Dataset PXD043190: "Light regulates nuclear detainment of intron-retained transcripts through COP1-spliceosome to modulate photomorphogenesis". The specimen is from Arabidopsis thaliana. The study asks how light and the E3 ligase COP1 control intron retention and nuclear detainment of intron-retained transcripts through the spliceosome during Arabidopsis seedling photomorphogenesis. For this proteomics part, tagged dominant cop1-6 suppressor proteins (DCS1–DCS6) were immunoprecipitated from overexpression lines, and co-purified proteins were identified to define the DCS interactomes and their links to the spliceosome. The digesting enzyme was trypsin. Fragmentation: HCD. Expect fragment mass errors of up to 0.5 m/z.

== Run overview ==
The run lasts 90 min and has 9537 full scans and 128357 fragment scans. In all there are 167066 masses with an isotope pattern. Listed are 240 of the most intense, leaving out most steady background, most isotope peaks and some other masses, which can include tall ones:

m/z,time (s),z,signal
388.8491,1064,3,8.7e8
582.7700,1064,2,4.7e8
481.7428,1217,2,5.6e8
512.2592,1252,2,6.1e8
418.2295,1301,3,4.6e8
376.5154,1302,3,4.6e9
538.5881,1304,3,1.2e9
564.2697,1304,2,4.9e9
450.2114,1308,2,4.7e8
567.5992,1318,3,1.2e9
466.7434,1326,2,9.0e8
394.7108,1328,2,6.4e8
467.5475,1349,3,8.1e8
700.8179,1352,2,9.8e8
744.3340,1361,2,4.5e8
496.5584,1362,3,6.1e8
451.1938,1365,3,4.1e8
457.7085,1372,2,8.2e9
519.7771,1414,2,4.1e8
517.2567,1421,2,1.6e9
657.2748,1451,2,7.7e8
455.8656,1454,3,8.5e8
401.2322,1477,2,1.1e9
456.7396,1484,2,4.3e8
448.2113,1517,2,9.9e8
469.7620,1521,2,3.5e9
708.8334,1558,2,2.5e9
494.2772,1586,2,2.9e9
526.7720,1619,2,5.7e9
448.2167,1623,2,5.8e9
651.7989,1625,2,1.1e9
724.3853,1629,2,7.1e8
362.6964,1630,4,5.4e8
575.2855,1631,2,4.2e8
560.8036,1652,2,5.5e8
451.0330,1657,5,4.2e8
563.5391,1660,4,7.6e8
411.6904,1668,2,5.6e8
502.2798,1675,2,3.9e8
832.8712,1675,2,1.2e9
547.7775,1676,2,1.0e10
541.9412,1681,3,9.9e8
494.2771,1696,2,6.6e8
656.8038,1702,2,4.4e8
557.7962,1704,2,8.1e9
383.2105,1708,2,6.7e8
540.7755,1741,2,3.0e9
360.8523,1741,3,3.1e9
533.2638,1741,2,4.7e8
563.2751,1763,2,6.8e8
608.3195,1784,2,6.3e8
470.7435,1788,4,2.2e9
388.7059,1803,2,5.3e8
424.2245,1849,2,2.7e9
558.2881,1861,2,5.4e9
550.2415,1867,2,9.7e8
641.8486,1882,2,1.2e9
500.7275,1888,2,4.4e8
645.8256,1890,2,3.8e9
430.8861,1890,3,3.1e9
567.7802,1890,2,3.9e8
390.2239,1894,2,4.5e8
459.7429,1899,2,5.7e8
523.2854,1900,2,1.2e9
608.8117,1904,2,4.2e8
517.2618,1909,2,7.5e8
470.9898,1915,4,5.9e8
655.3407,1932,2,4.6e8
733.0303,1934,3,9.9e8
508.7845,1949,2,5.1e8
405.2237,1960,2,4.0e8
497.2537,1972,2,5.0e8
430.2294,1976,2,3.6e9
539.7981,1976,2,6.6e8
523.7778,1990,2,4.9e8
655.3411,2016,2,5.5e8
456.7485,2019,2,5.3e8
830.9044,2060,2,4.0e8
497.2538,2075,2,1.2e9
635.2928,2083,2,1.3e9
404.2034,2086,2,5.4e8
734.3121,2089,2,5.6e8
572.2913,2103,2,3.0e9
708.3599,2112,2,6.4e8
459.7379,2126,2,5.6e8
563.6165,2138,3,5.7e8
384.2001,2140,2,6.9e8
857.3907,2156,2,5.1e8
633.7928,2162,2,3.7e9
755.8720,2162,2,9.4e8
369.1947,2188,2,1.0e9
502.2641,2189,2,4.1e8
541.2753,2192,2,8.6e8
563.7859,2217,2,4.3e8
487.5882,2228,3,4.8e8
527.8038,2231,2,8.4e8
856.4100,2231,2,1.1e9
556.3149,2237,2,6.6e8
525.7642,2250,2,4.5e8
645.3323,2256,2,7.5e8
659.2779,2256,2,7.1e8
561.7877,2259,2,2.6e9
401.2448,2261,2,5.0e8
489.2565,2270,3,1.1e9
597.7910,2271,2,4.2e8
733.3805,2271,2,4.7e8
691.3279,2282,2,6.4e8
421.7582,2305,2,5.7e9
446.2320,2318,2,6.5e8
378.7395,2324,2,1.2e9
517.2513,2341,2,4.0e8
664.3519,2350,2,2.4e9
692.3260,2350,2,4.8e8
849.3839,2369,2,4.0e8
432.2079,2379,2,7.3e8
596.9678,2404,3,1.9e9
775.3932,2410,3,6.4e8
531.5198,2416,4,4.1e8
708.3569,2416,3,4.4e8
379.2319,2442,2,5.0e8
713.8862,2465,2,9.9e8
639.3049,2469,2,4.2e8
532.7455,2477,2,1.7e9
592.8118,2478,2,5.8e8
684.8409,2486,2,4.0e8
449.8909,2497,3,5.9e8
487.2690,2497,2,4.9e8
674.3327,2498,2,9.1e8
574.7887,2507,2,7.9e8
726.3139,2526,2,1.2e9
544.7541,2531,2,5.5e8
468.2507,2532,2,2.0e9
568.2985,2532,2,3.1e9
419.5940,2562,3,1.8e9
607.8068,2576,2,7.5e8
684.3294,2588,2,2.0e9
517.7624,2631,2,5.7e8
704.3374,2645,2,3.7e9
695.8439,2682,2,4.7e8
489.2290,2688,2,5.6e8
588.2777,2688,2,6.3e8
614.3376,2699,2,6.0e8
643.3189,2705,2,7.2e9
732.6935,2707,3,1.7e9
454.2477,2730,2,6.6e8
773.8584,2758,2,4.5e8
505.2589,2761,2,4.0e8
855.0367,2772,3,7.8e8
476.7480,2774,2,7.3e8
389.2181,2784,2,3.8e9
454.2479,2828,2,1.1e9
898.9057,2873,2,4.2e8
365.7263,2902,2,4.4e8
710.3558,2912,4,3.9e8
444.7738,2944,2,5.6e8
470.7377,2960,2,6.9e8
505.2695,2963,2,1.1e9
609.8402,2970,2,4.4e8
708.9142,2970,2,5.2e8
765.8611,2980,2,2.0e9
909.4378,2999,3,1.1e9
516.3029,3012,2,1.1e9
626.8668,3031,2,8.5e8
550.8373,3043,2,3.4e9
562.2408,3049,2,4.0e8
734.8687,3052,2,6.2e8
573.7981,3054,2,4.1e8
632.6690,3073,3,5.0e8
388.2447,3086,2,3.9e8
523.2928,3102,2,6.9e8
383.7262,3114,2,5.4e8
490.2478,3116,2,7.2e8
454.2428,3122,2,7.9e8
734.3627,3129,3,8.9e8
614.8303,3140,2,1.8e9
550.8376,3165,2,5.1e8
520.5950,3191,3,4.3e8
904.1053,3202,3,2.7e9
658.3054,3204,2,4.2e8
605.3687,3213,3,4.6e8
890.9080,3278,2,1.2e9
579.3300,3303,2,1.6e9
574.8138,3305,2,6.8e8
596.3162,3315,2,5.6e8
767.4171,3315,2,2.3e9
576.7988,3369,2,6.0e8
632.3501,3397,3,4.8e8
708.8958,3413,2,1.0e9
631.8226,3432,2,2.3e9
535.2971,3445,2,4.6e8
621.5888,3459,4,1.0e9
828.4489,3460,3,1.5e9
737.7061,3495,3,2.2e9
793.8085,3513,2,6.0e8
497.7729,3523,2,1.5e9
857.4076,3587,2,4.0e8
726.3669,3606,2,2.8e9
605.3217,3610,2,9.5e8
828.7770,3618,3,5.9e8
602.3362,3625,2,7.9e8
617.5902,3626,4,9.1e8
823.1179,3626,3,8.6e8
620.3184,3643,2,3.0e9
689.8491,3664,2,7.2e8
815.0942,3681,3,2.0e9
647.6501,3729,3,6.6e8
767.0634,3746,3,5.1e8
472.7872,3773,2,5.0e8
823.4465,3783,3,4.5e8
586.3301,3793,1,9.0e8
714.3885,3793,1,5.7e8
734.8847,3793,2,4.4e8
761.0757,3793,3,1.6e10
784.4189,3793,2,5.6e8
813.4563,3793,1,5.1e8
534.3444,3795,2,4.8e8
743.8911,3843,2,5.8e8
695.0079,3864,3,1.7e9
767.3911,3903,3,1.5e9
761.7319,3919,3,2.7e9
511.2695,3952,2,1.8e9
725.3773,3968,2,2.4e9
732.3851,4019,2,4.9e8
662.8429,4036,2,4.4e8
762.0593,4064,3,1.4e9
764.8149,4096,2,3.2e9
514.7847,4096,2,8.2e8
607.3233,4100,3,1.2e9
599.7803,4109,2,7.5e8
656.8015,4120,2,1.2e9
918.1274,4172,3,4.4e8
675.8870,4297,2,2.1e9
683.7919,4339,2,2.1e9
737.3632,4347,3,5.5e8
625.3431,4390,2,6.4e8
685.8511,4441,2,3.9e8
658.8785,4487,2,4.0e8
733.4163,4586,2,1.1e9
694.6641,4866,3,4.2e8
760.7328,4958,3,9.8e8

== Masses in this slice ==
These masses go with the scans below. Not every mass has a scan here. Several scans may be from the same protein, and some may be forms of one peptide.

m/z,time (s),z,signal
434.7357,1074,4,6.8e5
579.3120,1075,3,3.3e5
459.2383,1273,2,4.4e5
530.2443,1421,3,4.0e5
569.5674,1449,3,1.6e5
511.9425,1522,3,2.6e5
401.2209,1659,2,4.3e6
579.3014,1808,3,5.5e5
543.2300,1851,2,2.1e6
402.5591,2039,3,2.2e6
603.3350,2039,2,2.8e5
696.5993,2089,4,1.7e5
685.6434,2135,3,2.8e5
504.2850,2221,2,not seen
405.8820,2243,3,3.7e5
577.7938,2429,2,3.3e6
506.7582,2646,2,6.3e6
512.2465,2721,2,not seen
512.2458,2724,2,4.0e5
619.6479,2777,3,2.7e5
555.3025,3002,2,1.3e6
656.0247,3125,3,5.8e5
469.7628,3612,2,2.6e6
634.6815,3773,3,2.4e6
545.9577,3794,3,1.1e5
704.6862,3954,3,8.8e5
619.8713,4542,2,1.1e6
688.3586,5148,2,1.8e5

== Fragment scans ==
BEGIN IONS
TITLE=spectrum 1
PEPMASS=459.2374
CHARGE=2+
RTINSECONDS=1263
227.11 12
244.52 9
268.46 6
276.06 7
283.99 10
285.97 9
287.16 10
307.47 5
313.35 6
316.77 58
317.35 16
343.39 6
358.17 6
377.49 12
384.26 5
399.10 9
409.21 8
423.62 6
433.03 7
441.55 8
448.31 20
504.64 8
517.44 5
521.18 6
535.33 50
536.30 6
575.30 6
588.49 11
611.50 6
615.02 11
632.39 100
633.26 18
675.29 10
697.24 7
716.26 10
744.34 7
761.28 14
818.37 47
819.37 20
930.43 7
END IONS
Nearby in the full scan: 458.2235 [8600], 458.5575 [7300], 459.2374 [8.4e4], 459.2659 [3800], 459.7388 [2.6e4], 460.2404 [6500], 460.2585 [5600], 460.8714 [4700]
ID: VGEPSATTR [0.99]
From: Chromatin structure-remodeling complex protein SYD (SYD, F4IHS2)
Fragment matches: y2 = 276.06; b3 = 285.97; y6²⁺ = 316.77; y3 = 377.49; y4 = 448.31; y5-H2O = 517.44; y5 = 535.33; y5 isotope = 536.30; y6 = 632.39; y6 isotope = 633.26; y7-NH3 = 744.34; y7 = 761.28; y8 = 818.37; y8 isotope = 819.37

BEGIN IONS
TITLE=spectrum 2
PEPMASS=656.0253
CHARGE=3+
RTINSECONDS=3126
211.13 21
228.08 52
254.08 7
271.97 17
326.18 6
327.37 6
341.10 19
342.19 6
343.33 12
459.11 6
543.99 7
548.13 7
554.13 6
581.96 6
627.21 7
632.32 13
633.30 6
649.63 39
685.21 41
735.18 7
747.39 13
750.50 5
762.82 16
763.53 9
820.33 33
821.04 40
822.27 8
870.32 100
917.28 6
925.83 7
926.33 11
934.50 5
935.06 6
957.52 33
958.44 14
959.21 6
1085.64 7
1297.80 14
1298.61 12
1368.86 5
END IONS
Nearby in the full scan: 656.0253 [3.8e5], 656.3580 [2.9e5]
ID: VQVDGVAPDKPLDSAVLSR [0.99]
From: Calcium-dependent protein kinase 1 (CPK1, Q06850)
Fragment matches: b2-NH3 = 211.13; b2 = 228.08; b11²⁺ = 554.13; y6 = 632.32; y6 isotope = 633.30; y12²⁺ = 649.63; y13²⁺ = 685.21; y7 = 747.39; y15²⁺ = 762.82; y16²⁺ = 820.33; y17²⁺ = 870.32; y18²⁺ = 934.50; y9 = 957.52; y9 isotope = 958.44; y10 = 1085.64; y12 = 1297.80; y12 isotope = 1298.61; y13 = 1368.86

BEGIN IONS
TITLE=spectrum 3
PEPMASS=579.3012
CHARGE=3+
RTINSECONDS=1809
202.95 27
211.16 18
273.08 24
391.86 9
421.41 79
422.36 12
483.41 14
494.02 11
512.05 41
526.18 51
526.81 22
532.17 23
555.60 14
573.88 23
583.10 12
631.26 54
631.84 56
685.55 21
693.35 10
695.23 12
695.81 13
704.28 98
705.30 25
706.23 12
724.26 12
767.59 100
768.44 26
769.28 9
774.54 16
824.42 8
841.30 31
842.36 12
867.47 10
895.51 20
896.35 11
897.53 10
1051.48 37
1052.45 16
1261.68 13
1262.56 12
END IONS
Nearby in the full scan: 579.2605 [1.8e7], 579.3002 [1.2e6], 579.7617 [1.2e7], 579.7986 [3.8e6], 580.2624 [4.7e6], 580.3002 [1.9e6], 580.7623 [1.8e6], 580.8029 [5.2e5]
ID: AMSGKPLPIHGDGSNVR [0.99]
From: Trifunctional UDP-glucose 4,6-dehydratase/UDP-4-keto-6-deoxy-D-glucose 3,5-epimerase/UDP-4-keto-L-rhamnose-reductase RHM2 (RHM2, Q9LPG6)
Fragment matches: b2 = 202.95; b8²⁺ = 391.86; y15³⁺ = 512.05; y10²⁺ = 526.18; y5 = 532.17; y16³⁺ = 555.60; y11²⁺ = 583.10; y12²⁺ or b13²⁺ = 631.26; y13²⁺ = 695.81; y7 = 704.28; y7 isotope = 705.30; y14²⁺ = 724.26; y15²⁺ = 767.59; y8 = 841.30; y8 isotope = 842.36; b9 = 895.51; b9 isotope = 896.35; y10 = 1051.48; y10 isotope = 1052.45; y12 or b13 = 1261.68

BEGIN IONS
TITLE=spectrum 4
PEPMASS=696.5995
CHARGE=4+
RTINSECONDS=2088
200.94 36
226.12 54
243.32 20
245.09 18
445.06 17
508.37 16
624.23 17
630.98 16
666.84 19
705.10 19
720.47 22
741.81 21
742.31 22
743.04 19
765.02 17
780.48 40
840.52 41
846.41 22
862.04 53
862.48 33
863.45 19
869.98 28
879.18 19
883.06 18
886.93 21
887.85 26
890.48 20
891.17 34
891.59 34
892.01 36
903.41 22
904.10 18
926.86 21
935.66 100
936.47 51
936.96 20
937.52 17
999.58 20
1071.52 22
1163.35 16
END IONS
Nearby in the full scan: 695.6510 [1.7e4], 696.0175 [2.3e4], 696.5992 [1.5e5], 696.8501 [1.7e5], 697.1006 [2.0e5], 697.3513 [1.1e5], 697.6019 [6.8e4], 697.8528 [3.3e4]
ID: LSDEVQNKPPEQVTM[+15.9949]PKPGTDVETK [0.90]
From: Calcium-dependent protein kinase 1 (CPK1, Q06850)
Fragment matches: b2 = 200.94; b4 = 445.06; y17³⁺ = 624.23; y18³⁺ = 666.84; y14-H2O²⁺ = 765.02; y21³⁺ = 780.48; y8 = 846.41; y23³⁺ = 862.04; y16²⁺ = 886.93; y24³⁺ = 891.17; y17²⁺ = 935.66; y18²⁺ = 999.58; y10 = 1071.52

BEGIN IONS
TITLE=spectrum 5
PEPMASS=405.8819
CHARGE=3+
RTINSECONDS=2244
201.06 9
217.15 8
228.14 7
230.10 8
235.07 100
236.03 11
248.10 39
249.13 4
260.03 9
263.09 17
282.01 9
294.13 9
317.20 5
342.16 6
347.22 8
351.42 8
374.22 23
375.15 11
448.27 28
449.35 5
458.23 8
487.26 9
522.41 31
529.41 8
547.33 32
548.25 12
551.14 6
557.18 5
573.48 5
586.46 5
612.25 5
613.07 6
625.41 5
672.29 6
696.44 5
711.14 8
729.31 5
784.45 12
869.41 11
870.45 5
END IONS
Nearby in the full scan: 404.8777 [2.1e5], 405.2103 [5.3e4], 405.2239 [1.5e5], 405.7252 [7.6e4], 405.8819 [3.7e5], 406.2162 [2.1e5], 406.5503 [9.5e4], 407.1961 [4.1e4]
ID: GDGERDVLGGLK [0.99]
From: Thioredoxin reductase 1, mitochondrial (NTR1, Q39243)
Fragment matches: b3 = 230.10; y2 = 260.03; y6²⁺ = 294.13; y3 = 317.20; y7²⁺ = 351.42; y4 = 374.22; y5 = 487.26; y10²⁺ = 522.41; y6 = 586.46; b6-H2O = 612.25; b7 = 729.31

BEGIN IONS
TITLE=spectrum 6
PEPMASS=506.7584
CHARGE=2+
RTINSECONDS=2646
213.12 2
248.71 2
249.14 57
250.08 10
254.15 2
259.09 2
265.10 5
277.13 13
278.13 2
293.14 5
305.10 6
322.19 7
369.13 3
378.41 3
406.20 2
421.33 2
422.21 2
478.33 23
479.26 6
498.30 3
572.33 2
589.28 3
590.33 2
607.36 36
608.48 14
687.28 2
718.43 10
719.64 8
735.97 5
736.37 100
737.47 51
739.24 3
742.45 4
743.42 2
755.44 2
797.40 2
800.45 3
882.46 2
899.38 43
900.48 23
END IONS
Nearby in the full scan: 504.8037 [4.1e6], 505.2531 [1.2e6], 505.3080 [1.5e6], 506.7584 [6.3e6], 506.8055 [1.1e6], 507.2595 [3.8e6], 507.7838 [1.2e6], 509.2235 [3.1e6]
ID: LYEEGVFR [0.99]
From: Uncharacterized aarF domain-containing protein kinase At1g71810, chloroplastic (At1g71810, Q94BU1)
Fragment matches: a2 = 249.14; b2-H2O = 259.09; b2 = 277.13; y2-NH3 = 305.10; y2 = 322.19; b3 = 406.20; y3 = 421.33; y4 = 478.33; y4 isotope = 479.26; y5-H2O = 589.28; y5 = 607.36; y5 isotope = 608.48; y6-H2O = 718.43; y6 = 736.37; y6 isotope = 737.47; y7 = 899.38; y7 isotope = 900.48

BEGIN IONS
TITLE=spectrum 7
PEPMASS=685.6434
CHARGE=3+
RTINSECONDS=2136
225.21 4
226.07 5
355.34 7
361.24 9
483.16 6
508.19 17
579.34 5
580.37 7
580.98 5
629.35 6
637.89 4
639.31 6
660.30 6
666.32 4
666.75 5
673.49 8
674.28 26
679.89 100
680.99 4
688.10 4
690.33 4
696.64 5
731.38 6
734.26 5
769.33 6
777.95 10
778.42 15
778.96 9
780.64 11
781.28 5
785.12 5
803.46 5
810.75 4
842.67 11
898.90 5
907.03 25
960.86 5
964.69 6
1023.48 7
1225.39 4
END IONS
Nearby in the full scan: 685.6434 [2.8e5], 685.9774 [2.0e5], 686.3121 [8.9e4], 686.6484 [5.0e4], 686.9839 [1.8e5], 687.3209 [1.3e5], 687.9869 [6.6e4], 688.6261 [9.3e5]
ID: QNEEYRPDQDNSAFVSR [0.99]
From: Protein CDC73 homolog (CDC73, Q9LJ87)
Fragment matches: b2-H2O = 225.21; b2-NH3 = 226.07; y3 = 361.24; b4-H2O = 483.16; y5 = 579.34; b9²⁺ = 580.98; b10-H2O²⁺ = 629.35; y6 = 666.32; prec-H2O³⁺ = 679.89; y12²⁺ = 696.64; y13²⁺ = 777.95; y14²⁺ = 842.67; y15²⁺ = 907.03; y9 = 1023.48

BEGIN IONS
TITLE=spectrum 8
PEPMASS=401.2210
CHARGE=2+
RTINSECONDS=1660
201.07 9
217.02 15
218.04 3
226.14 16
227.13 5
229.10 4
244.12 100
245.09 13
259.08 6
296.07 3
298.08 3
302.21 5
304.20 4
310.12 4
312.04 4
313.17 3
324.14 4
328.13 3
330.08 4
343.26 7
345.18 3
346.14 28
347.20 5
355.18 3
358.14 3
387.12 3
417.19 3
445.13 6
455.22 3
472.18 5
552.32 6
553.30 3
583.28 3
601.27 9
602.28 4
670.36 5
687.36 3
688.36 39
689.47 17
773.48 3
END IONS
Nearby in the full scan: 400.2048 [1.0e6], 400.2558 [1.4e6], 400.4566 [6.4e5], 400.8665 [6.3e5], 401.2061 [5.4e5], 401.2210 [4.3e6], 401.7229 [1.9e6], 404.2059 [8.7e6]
ID: LSEEVPK [0.99]
From: Syntaxin-71 (SYP71, Q9SF29)
Fragment matches: b2 = 201.07; y2-H2O = 226.14; y2 = 244.12; a3 = 302.21; b3-H2O = 312.04; b3 = 330.08; y3 = 343.26; y4-NH3 = 455.22; y4 = 472.18; y5-H2O = 583.28; y5 = 601.27; y5 isotope = 602.28; y6-H2O = 670.36; y6 = 688.36; y6 isotope = 689.47

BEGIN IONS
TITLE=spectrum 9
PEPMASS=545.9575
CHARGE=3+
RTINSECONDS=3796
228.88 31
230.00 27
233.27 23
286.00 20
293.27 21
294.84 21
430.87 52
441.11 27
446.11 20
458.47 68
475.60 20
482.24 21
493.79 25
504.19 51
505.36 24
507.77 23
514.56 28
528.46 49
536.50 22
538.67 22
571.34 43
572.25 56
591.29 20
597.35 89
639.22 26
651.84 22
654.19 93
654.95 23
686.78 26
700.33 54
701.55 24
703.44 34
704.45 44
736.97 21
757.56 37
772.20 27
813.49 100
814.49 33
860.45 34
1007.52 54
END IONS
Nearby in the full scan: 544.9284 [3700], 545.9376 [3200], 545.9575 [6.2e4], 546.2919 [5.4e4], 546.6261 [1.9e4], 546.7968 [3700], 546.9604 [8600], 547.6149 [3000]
ID: NNTIWGHLELPVSR [0.99]
From: [Fructose-bisphosphate aldolase]-lysine N-methyltransferase, chloroplastic (LSMT-L, Q9XI84)
Fragment matches: b2 = 228.88; y4 = 458.47; y8²⁺ = 475.60; y9²⁺ = 504.19; y5 = 571.34; y10²⁺ = 597.35; y11²⁺ = 654.19; y6 = 700.33; y12²⁺ = 704.45; y7 = 813.49; y7 isotope = 814.49; y9 = 1007.52

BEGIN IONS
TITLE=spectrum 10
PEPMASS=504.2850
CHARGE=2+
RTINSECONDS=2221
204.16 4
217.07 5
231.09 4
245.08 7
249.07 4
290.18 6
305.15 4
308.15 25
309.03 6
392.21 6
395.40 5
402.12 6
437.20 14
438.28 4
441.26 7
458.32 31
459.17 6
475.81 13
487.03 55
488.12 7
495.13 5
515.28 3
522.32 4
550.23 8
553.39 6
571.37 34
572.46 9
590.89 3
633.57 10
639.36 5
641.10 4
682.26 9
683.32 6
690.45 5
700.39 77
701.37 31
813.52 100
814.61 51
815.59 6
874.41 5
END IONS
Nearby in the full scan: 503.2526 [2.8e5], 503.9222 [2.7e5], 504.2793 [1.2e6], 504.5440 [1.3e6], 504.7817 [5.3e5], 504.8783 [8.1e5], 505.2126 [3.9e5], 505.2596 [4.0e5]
Relative to scan 9, this peptide measures about 628.30 Da lighter. Shared peaks include that scan's y4, y5, y6, y7 and y8²⁺.
ID: GHLELPVSR [0.99]
From: [Fructose-bisphosphate aldolase]-lysine N-methyltransferase, chloroplastic (LSMT-L, Q9XI84)
Fragment matches: y2-NH3 = 245.08; b3-H2O = 290.18; b3 = 308.15; b4 = 437.20; b4 isotope = 438.28; y4-NH3 = 441.26; y4 = 458.32; y4 isotope = 459.17; y8²⁺ = 475.81; a5 = 522.32; b5 = 550.23; y5-H2O = 553.39; y5 = 571.37; y5 isotope = 572.46; y6 = 700.39; y6 isotope = 701.37; y7 = 813.52; y7 isotope = 814.61

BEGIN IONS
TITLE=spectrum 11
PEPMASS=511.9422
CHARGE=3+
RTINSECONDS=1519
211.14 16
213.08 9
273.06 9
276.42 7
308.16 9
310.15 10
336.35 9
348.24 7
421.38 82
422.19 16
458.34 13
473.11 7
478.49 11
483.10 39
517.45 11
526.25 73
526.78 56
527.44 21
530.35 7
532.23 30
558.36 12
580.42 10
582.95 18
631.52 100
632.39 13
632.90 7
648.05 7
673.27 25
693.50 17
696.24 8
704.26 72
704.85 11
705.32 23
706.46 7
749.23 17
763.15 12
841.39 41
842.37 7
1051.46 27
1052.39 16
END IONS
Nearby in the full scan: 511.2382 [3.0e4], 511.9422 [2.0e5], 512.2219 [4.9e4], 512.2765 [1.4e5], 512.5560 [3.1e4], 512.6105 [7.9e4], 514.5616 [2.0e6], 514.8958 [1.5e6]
Against scan 3, the neutral mass is about 202.08 Da lighter. The peaks in common include that scan's y5, y7, y8, y10, y10²⁺ and y11²⁺. Shifted by that mass: scan 3's b9 to 693.50 (b7 here).
ID: SGKPLPIHGDGSNVR [0.99]
From: Trifunctional UDP-glucose 4,6-dehydratase/UDP-4-keto-6-deoxy-D-glucose 3,5-epimerase/UDP-4-keto-L-rhamnose-reductase RHM2 (RHM2, Q9LPG6)
Fragment matches: b3 = 273.06; y8²⁺ = 421.38; y14³⁺ or b5 = 483.10; y10-H2O²⁺ = 517.45; y10²⁺ = 526.25; b11²⁺ = 530.35; y5 = 532.23; b6 = 580.42; y11²⁺ = 582.95; y12²⁺ = 631.52; b7 = 693.50; y7 = 704.26; y8 = 841.39; y8 isotope = 842.37; y10 = 1051.46; y10 isotope = 1052.39

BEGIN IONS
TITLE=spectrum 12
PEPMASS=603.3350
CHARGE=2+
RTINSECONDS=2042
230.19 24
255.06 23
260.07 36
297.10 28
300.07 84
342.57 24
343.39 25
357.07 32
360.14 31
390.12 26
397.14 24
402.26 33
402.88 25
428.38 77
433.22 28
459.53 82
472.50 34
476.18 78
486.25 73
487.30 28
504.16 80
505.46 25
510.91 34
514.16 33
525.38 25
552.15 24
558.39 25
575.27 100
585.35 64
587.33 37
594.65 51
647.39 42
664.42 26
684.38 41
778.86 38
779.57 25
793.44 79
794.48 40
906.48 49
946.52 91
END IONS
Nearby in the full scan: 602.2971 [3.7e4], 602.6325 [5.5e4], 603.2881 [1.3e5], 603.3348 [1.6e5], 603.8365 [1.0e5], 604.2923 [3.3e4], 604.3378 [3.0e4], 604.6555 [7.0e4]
ID: ADLINHNPAIK [0.98]
From: [Fructose-bisphosphate aldolase]-lysine N-methyltransferase, chloroplastic (LSMT-L, Q9XI84)
Fragment matches: y2 = 260.07; b3 = 300.07; y7²⁺ = 397.14; y4 = 428.38; y5-NH3 = 525.38; prec-H2O²⁺ = 594.65; b6 = 664.42; y7 = 793.44; y7 isotope = 794.48; y8 = 906.48; b9 = 946.52

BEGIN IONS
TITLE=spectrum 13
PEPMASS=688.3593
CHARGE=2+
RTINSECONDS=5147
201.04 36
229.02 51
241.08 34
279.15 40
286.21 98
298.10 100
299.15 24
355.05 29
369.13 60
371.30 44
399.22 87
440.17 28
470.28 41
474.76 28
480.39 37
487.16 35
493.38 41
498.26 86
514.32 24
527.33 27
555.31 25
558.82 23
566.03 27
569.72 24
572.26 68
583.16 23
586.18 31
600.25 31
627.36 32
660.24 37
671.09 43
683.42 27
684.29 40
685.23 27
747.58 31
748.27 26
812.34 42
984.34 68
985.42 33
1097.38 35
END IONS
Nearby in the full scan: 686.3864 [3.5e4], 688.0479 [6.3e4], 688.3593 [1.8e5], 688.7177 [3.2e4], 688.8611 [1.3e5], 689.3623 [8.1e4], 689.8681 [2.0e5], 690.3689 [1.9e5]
ID: DLGLVGEQGDIIF [0.99]
From: [Fructose-bisphosphate aldolase]-lysine N-methyltransferase, chloroplastic (LSMT-L, Q9XI84)
Fragment matches: a2 = 201.04; b2 = 229.02; y2 = 279.15; b3 = 286.21; b4 = 399.22; a5 = 470.28; b5 = 498.26; a6 = 527.33; b6 = 555.31; b7 = 684.29; b8 = 812.34; b10 = 984.34; b10 isotope = 985.42; b11 = 1097.38

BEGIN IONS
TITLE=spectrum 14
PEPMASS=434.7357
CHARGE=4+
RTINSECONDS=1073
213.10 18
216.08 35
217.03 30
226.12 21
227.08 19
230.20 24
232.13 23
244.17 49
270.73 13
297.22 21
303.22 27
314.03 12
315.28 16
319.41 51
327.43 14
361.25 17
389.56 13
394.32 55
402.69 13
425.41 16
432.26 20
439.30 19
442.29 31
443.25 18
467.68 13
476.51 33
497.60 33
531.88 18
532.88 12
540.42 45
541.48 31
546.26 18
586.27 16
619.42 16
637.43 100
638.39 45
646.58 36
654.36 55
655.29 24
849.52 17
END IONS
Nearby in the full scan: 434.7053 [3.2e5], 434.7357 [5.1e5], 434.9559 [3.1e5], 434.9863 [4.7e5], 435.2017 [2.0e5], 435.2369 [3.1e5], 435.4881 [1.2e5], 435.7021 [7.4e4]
ID: SETKPESKPDPPAKPK [0.90]
From: Calcium-dependent protein kinase 1 (CPK1, Q06850)
Fragment matches: y2-H2O = 226.12; y2 = 244.17; y5²⁺ = 270.73; y6²⁺ = 319.41; y5 = 540.42; y6-H2O = 619.42; y6 = 637.43; y6 isotope = 638.39; b6-H2O = 654.36; b6-H2O isotope = 655.29; y8 = 849.52

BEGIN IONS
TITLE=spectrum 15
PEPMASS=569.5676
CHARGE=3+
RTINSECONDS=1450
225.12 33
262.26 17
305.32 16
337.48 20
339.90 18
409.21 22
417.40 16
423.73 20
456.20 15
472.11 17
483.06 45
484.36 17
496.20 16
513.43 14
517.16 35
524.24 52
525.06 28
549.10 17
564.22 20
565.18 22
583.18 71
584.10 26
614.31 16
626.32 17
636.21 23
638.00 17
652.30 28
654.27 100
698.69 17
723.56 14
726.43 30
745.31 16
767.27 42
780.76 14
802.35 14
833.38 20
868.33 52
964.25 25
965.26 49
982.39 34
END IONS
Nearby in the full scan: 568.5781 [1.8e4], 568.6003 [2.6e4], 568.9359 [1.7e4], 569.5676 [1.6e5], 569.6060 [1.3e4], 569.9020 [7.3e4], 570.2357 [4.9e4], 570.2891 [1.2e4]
ID: SHDDQAANTDQDFDK [0.99]
From: Membrane protein of ER body 1 (MEB1, Q8W4P8)
Fragment matches: b2 = 225.12; y2 = 262.26; y3 = 409.21; y4 = 524.24; b5-H2O = 565.18; b5 = 583.18; b5 isotope = 584.10; b6-H2O = 636.21; y5 = 652.30; b6 = 654.27; b13²⁺ = 723.56; y6 = 767.27; b14²⁺ = 780.76; y7 = 868.33; y8 = 982.39

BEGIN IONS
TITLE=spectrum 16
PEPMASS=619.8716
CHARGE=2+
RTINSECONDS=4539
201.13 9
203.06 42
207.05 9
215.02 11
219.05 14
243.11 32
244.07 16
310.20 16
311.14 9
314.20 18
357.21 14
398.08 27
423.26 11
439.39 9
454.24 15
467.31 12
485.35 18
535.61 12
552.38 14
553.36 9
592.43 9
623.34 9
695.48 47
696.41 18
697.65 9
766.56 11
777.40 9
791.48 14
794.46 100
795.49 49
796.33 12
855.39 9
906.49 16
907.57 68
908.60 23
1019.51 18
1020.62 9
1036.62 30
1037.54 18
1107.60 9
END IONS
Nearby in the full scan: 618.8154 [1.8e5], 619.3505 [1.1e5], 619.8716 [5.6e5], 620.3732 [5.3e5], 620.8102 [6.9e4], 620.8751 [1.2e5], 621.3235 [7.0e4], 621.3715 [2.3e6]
ID: KDQLPLVLEAL [0.99]
From: Delta-1-pyrroline-5-carboxylate dehydrogenase 12A1, mitochondrial (ALDH12A1, Q8VZC3)
Fragment matches: y2 = 203.06; y3-H2O = 314.20; b4-H2O = 467.31; b4 = 485.35; b6 = 695.48; b6 isotope = 696.41; b7-NH3 = 777.40; b7 = 794.46; b7 isotope = 795.49; b8 = 907.57; b8 isotope = 908.60; b9-NH3 = 1019.51; b9-NH3 isotope = 1020.62; b9 = 1036.62; b9 isotope = 1037.54; b10 = 1107.60

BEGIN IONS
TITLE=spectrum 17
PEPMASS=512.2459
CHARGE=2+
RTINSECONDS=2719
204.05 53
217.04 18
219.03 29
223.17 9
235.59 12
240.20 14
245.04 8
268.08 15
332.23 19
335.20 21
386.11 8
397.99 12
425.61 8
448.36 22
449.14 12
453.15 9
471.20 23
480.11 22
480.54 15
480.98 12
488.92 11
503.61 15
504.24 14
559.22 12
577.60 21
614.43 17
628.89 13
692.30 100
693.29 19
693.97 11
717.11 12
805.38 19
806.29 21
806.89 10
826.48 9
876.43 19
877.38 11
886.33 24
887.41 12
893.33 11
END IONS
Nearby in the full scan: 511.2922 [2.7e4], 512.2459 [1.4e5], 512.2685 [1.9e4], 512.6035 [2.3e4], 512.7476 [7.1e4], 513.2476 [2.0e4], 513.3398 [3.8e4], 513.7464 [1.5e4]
ID: M[+15.9949]AIDELMGK [0.99]
From: Protein PLASTID MOVEMENT IMPAIRED 1 (PMI1, Q9C8E6)
Fragment matches: y2 = 204.05; b2 = 219.03; b3 = 332.23; y3 = 335.20; y4 = 448.36; y6 = 692.30; y6 isotope = 693.29; y7 = 805.38; y8 = 876.43

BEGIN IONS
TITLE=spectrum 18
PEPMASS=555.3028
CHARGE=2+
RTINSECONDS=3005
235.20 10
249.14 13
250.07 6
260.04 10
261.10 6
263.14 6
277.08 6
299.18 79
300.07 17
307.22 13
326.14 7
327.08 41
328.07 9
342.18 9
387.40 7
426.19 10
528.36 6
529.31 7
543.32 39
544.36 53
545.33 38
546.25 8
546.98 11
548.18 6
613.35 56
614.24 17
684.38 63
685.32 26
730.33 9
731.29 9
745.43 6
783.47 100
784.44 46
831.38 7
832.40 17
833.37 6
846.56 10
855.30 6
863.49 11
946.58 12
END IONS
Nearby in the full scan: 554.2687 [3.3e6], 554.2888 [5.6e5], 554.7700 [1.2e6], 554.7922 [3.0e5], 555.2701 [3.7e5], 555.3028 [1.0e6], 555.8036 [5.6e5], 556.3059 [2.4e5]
ID: YYVAPEVLR [0.99]
From: Calcium-dependent protein kinase 1 (CPK1, Q06850) (or a close relative)
Fragment matches: a2 = 299.18; y5²⁺ = 307.22; b2 = 327.08; y3 = 387.40; b3 = 426.19; y5 = 613.35; y5 isotope = 614.24; y6 = 684.38; y6 isotope = 685.32; y7 = 783.47; y7 isotope = 784.44; y8 = 946.58

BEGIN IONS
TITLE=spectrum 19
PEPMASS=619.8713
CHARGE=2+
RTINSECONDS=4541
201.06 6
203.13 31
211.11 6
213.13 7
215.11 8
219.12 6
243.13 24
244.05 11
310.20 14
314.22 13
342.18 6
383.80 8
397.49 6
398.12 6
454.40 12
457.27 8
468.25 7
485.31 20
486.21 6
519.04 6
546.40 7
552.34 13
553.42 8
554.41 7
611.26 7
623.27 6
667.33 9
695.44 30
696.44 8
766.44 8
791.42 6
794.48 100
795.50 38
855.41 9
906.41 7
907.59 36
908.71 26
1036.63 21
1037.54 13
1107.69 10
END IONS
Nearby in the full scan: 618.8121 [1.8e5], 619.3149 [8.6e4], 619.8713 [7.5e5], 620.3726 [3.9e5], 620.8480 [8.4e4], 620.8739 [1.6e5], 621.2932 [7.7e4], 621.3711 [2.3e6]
Same precursor as scan 16 and at about the same time. Shared peaks include that scan's b4, b6, b7, b8, b9, b10 and y2.
ID: KDQLPLVLEAL [0.99]
From: Delta-1-pyrroline-5-carboxylate dehydrogenase 12A1, mitochondrial (ALDH12A1, Q8VZC3)
Fragment matches: y2 = 203.13; y3-H2O = 314.22; b8²⁺ = 454.40; a4 = 457.27; b4-NH3 = 468.25; b4 = 485.31; b4 isotope = 486.21; b6 = 695.44; b6 isotope = 696.44; b7 = 794.48; b7 isotope = 795.50; b8 = 907.59; b8 isotope = 908.71; b9 = 1036.63; b9 isotope = 1037.54; b10 = 1107.69

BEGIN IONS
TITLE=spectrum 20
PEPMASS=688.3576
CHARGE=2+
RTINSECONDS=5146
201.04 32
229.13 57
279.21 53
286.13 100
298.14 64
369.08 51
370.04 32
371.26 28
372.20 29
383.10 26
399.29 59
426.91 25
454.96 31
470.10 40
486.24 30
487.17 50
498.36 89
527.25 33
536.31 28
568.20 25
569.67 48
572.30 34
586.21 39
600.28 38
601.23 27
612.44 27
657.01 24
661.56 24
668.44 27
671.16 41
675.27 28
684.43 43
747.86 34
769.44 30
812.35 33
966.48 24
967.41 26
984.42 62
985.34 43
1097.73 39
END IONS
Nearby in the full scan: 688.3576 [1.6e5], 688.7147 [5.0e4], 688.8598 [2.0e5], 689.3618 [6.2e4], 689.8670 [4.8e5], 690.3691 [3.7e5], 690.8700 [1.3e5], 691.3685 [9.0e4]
The same precursor as scan 13 and at about the same time. The peaks in common include scan 13's b3, b4, b5, b7, b8, b10, b11 and y2.
ID: DLGLVGEQGDIIF [0.99]
From: [Fructose-bisphosphate aldolase]-lysine N-methyltransferase, chloroplastic (LSMT-L, Q9XI84)
Fragment matches: a2 = 201.04; b2 = 229.13; y2 = 279.21; b3 = 286.13; b4 = 399.29; b5 = 498.36; b7 = 684.43; b8 = 812.35; b10-H2O = 966.48; b10-NH3 = 967.41; b10 = 984.42; b10 isotope = 985.34; b11 = 1097.73

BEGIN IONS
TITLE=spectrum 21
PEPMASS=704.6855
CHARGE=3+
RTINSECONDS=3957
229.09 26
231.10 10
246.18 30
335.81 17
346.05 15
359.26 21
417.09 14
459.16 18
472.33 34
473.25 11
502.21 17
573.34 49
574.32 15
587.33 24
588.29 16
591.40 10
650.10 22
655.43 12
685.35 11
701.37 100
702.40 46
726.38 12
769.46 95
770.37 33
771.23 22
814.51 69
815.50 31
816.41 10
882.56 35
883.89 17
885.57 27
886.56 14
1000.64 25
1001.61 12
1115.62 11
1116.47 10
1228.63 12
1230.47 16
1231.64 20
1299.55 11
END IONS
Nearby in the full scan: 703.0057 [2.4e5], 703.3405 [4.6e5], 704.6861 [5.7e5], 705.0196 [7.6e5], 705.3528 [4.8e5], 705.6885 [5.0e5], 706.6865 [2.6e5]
ID: KEEDAPVLDDDALNDLIAR [0.99]
From: Chromatin structure-remodeling complex protein SYD (SYD, F4IHS2)
Fragment matches: y2 = 246.18; b6²⁺ = 335.81; y3 = 359.26; y4 = 472.33; y4 isotope = 473.25; b4 = 502.21; b5 = 573.34; b5 isotope = 574.32; y5 = 587.33; b12²⁺ = 650.10; y6 = 701.37; y6 isotope = 702.40; b7 = 769.46; b7 isotope = 770.37; y7 = 814.51; y7 isotope = 815.50; b8 = 882.56; y8 = 885.57; y8 isotope = 886.56; y9 = 1000.64; y9 isotope = 1001.61; y10 = 1115.62; y11 = 1230.47

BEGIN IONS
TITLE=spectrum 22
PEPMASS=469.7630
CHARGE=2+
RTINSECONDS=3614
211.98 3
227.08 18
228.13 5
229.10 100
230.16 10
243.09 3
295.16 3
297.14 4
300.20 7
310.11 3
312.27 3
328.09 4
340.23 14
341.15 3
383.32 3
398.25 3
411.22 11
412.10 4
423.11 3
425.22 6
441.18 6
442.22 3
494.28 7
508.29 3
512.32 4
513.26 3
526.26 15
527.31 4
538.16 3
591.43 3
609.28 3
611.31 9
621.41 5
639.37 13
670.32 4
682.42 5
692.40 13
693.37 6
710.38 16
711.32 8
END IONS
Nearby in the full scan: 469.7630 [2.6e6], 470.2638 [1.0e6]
ID: TPTPEIAPL [0.98]
From: Beta-adaptin-like protein B (BETAB-AD, Q9SUS3) (or a close relative)
Fragment matches: y2 = 229.10; b5-H2O = 508.29; b5 = 526.26; b5 isotope = 527.31; a6 = 611.31; y6 or b6 = 639.37; a7 = 682.42; b7-H2O = 692.40; b7-H2O isotope = 693.37; b7 = 710.38; b7 isotope = 711.32

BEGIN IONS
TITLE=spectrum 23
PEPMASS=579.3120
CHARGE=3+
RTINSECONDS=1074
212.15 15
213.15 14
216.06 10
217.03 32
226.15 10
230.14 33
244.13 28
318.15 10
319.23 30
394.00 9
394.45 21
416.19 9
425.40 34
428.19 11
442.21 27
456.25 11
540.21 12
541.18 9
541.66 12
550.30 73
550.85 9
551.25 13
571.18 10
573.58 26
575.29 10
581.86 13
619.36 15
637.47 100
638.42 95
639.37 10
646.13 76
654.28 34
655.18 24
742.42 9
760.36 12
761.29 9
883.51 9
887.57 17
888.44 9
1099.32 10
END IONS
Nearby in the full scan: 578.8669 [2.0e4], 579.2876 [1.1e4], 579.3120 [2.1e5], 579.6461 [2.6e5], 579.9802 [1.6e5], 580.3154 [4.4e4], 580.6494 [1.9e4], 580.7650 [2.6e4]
Same neutral mass as scan 14, at another charge and at about the same time. Recurring here: that scan's y2, y5, y6 and y6²⁺.
ID: SETKPESKPDPPAKPK [0.90]
From: Calcium-dependent protein kinase 1 (CPK1, Q06850)
Fragment matches: b2 = 217.03; y2-H2O = 226.15; y2 = 244.13; b3 = 318.15; y6²⁺ = 319.23; y8²⁺ = 425.40; b4-H2O = 428.19; y5 = 540.21; b10²⁺ = 550.30; prec-H2O³⁺ = 573.58; y6-H2O = 619.36; y6 = 637.47; y12²⁺ = 646.13; b6-H2O = 654.28; y14²⁺ = 760.36; b8 = 887.57; b8 isotope = 888.44; b10 = 1099.32

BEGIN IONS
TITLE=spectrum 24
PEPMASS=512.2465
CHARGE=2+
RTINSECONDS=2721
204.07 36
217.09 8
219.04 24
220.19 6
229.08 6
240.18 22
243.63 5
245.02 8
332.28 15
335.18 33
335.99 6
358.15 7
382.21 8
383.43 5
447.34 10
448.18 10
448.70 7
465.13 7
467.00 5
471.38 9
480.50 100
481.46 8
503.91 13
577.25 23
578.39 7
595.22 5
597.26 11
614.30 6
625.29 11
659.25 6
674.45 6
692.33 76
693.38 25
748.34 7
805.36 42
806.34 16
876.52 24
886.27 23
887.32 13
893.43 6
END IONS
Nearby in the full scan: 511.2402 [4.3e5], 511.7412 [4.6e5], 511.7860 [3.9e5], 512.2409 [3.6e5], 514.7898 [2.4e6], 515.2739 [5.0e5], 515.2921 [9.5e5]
The same precursor as scan 17 and at about the same time. Shared peaks include scan 17's b2, b3, y2, y3, y6, y7 and y8.
ID: M[+15.9949]AIDELMGK [0.99]
From: Protein PLASTID MOVEMENT IMPAIRED 1 (PMI1, Q9C8E6)
Fragment matches: y2 = 204.07; b2 = 219.04; b3 = 332.28; y3 = 335.18; y5 = 577.25; y5 isotope = 578.39; y6 = 692.33; y6 isotope = 693.38; y7 = 805.36; y7 isotope = 806.34; y8 = 876.52

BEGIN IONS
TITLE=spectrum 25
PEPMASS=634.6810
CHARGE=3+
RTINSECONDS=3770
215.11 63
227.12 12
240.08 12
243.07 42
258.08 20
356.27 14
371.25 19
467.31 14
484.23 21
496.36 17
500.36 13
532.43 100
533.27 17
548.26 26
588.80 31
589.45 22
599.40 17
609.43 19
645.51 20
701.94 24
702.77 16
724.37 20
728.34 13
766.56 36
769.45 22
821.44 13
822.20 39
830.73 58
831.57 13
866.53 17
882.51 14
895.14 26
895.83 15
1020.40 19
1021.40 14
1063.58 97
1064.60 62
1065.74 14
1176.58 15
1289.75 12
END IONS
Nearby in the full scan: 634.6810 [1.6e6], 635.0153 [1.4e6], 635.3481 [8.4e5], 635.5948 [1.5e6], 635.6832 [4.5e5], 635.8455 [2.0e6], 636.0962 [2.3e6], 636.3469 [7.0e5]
ID: LEQEILLPNKDLFSSR [0.99]
From: [Fructose-bisphosphate aldolase]-lysine N-methyltransferase, chloroplastic (LSMT-L, Q9XI84)
Fragment matches: a2 = 215.11; b2 = 243.07; b3 = 371.25; y8²⁺ = 484.23; y4 = 496.36; b4 = 500.36; y9²⁺ = 532.43; y10²⁺ = 588.80; y5 = 609.43; y11²⁺ = 645.51; y12²⁺ = 701.94; y6 = 724.37; y13²⁺ = 766.56; y14²⁺ = 830.73; y15²⁺ = 895.14; y9 = 1063.58; y9 isotope = 1064.60; y10 = 1176.58; y11 = 1289.75

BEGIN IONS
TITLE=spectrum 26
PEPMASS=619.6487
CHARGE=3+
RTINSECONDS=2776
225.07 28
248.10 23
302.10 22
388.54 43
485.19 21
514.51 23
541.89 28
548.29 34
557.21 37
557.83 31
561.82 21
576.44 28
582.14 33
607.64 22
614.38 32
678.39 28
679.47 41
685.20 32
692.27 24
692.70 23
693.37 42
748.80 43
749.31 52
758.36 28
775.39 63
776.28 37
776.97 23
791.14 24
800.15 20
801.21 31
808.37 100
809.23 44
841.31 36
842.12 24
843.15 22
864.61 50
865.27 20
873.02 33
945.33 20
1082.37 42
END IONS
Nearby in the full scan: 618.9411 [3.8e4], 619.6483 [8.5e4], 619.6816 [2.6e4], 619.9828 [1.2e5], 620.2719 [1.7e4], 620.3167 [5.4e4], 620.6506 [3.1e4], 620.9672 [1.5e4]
ID: IQMEDRDGHPGFLLTK [0.99]
From: 3-ketoacyl-CoA synthase 19 (KCS19, Q9LZ72)
Fragment matches: b2-NH3 = 225.07; y2 = 248.10; y9²⁺ or b4-NH3 = 485.19; b9²⁺ = 541.89; y15³⁺ = 582.14; y6 = 678.39; b12²⁺ = 692.27; b13²⁺ = 749.31; y7-NH3 = 758.36; y7 = 775.39; y7 isotope = 776.28; y14²⁺ = 808.37; b8 = 945.33; b9 = 1082.37

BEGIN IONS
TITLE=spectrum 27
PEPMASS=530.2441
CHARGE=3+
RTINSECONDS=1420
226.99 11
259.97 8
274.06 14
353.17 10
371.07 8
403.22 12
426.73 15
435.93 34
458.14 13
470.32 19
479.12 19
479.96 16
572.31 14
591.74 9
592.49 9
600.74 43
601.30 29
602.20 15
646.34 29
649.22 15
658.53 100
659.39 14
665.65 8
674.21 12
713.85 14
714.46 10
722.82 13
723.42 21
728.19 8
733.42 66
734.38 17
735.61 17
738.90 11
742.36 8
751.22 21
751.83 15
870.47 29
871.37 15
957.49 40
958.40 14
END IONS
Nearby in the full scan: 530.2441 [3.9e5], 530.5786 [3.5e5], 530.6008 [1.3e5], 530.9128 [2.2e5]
ID: SGEDGSVSHSGSVVER [0.99]
From: Nuclear poly(A) polymerase 4 (PAPS4, Q8VYW1)
Fragment matches: b3 = 274.06; y10³⁺ = 353.17; b4-H2O = 371.07; y3 = 403.22; y8-H2O²⁺ = 426.73; y8²⁺ = 435.93; y9-H2O²⁺ = 470.32; y9²⁺ = 479.12; y11²⁺ or y5-NH3 = 572.31; y12²⁺ = 600.74; y6 = 646.34; y13²⁺ = 658.53; y14-H2O²⁺ = 713.85; y14²⁺ = 722.82; y7 = 733.42; y7 isotope = 734.38; y15-H2O²⁺ = 742.36; y15²⁺ = 751.22; y8 = 870.47; y8 isotope = 871.37; y9 = 957.49; y9 isotope = 958.40

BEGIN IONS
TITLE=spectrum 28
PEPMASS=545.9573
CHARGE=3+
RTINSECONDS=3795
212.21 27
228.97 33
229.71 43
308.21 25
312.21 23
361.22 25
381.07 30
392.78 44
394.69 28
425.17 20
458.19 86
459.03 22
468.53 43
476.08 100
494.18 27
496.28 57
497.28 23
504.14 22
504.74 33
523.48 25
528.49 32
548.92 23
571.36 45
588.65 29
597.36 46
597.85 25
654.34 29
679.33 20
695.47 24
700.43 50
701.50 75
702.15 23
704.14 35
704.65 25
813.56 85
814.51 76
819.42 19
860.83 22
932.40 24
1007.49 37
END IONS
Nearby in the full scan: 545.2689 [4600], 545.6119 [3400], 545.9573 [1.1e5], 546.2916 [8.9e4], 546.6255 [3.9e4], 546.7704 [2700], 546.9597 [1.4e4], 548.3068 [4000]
The same precursor as scan 9 and at about the same time. Recurring here: scan 9's y5, y6, y7, y8²⁺, y9, y10²⁺, y11²⁺ and y12²⁺.
ID: NNTIWGHLELPVSR [0.99]
From: [Fructose-bisphosphate aldolase]-lysine N-methyltransferase, chloroplastic (LSMT-L, Q9XI84)
Fragment matches: b2 = 228.97; y4²⁺ = 229.71; y3 = 361.22; b4-H2O = 425.17; y4 = 458.19; y4 isotope = 459.03; b8²⁺ = 468.53; y8²⁺ = 476.08; y9²⁺ = 504.74; y5 = 571.36; y10²⁺ = 597.36; y11²⁺ = 654.34; b12-NH3²⁺ or b12-H2O²⁺ = 679.33; y12-H2O²⁺ = 695.47; y6 = 700.43; y12²⁺ = 704.14; y7 = 813.56; y9 = 1007.49

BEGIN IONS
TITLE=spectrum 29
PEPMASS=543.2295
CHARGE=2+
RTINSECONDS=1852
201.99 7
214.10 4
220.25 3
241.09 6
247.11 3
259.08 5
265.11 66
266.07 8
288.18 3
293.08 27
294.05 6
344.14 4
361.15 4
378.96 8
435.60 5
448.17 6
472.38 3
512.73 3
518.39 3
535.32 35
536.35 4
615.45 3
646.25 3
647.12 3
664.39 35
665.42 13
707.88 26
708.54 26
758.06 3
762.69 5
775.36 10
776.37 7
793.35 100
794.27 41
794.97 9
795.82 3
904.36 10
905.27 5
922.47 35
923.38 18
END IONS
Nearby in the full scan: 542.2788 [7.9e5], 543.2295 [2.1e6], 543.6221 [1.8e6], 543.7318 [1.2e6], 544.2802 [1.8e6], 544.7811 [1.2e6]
ID: YEEESSWR [0.99]
From: [Fructose-bisphosphate aldolase]-lysine N-methyltransferase, chloroplastic (LSMT-L, Q9XI84)
Fragment matches: a2 = 265.11; b2 = 293.08; y2-NH3 = 344.14; y2 = 361.15; y3 = 448.17; y4-NH3 = 518.39; y4 = 535.32; y4 isotope = 536.35; y5-H2O = 646.25; y5 = 664.39; y5 isotope = 665.42; y6-H2O = 775.36; y6 = 793.35; y6 isotope = 794.27; y7-H2O = 904.36; y7-H2O isotope = 905.27; y7 = 922.47; y7 isotope = 923.38

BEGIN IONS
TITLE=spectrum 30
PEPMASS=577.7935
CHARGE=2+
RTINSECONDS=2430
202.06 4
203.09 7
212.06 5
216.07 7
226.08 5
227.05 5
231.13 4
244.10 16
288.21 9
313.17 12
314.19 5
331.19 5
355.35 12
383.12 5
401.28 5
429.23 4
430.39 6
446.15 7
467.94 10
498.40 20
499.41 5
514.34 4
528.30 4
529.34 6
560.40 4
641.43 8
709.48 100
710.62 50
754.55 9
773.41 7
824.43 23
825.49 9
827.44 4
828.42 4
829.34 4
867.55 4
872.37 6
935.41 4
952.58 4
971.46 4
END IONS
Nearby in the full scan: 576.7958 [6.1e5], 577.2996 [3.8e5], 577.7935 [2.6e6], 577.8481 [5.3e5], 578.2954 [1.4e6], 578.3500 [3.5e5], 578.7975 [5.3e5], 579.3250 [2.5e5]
ID: DSQDPNPLIR [0.99]
From: Beta-adaptin-like protein B (BETAB-AD, Q9SUS3) (or a close relative)
Fragment matches: b2 = 203.09; y2 = 288.21; b3-H2O = 313.17; b3 = 331.19; y6²⁺ = 355.35; y3 = 401.28; b4-NH3 = 429.23; b4 = 446.15; y8-H2O²⁺ = 467.94; y4 = 498.40; y4 isotope = 499.41; y6 = 709.48; y6 isotope = 710.62; y7 = 824.43; y7 isotope = 825.49; b8 = 867.55; y8 = 952.58

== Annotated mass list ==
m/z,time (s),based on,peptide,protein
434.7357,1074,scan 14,SETKPESKPDPPAKPK,CPK1
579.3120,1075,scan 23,SETKPESKPDPPAKPK,CPK1
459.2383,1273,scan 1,VGEPSATTR,SYD
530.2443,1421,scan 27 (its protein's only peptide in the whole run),SGEDGSVSHSGSVVER,PAPS4 (rests on one peptide)
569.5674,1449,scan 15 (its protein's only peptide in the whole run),SHDDQAANTDQDFDK,MEB1 (rests on one peptide)
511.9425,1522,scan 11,SGKPLPIHGDGSNVR,RHM2
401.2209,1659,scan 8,LSEEVPK,SYP71
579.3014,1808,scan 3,AMSGKPLPIHGDGSNVR,RHM2
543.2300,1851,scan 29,YEEESSWR,LSMT-L
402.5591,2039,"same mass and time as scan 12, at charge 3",ADLINHNPAIK,LSMT-L
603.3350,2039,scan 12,ADLINHNPAIK,LSMT-L
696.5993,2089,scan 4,LSDEVQNKPPEQVTM[+15.9949]PKPGTDVETK,CPK1
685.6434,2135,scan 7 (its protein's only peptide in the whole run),QNEEYRPDQDNSAFVSR,CDC73 (rests on one peptide)
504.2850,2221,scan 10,GHLELPVSR,LSMT-L
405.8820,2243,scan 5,GDGERDVLGGLK,NTR1
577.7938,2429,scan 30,DSQDPNPLIR,BETAB-AD (or a close relative)
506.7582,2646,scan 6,LYEEGVFR,At1g71810
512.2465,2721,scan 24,M[+15.9949]AIDELMGK,PMI1
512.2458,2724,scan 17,M[+15.9949]AIDELMGK,PMI1
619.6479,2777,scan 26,IQMEDRDGHPGFLLTK,KCS19
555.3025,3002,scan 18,YYVAPEVLR,CPK1 (or a close relative)
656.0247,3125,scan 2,VQVDGVAPDKPLDSAVLSR,CPK1
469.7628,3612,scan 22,TPTPEIAPL,BETAB-AD (or a close relative)
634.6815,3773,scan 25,LEQEILLPNKDLFSSR,LSMT-L
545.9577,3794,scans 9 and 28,NNTIWGHLELPVSR,LSMT-L
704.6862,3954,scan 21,KEEDAPVLDDDALNDLIAR,SYD
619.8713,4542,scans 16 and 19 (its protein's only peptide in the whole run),KDQLPLVLEAL,ALDH12A1 (rests on one peptide)
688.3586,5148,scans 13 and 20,DLGLVGEQGDIIF,LSMT-L

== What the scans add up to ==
- Scans 1 and 21: 2 peptides of Chromatin structure-remodeling complex protein SYD (SYD, F4IHS2). These scans cover residues 1249-1267 and 1890-1898 of its 3574 residues.
- Scans 2, 4, 14, 18 and 23: 4 peptides of Calcium-dependent protein kinase 1 (CPK1, Q06850). These scans cover residues 51-75, 105-120, 316-324 and 408-426 of its 610 residues. 1 of the peptides could also come from a close relative.
- Scans 3 and 11: 2 peptides of Trifunctional UDP-glucose 4,6-dehydratase/UDP-4-keto-6-deoxy-D-glucose 3,5-epimerase/UDP-4-keto-L-rhamnose-reductase RHM2 (RHM2, Q9LPG6). These scans cover residues 209-225 of its 667 residues.
- Scans 9, 10, 12, 13, 20, 25, 28 and 29: 6 peptides of [Fructose-bisphosphate aldolase]-lysine N-methyltransferase, chloroplastic (LSMT-L, Q9XI84). These scans cover residues 132-139, 186-201, 233-243, 371-384 and 466-478 of its 482 residues.
- Scans 22 and 30: 2 peptides of Beta-adaptin-like protein B (BETAB-AD, Q9SUS3). These scans cover residues 96-105 and 875-883 of its 894 residues. Each could also come from a close relative.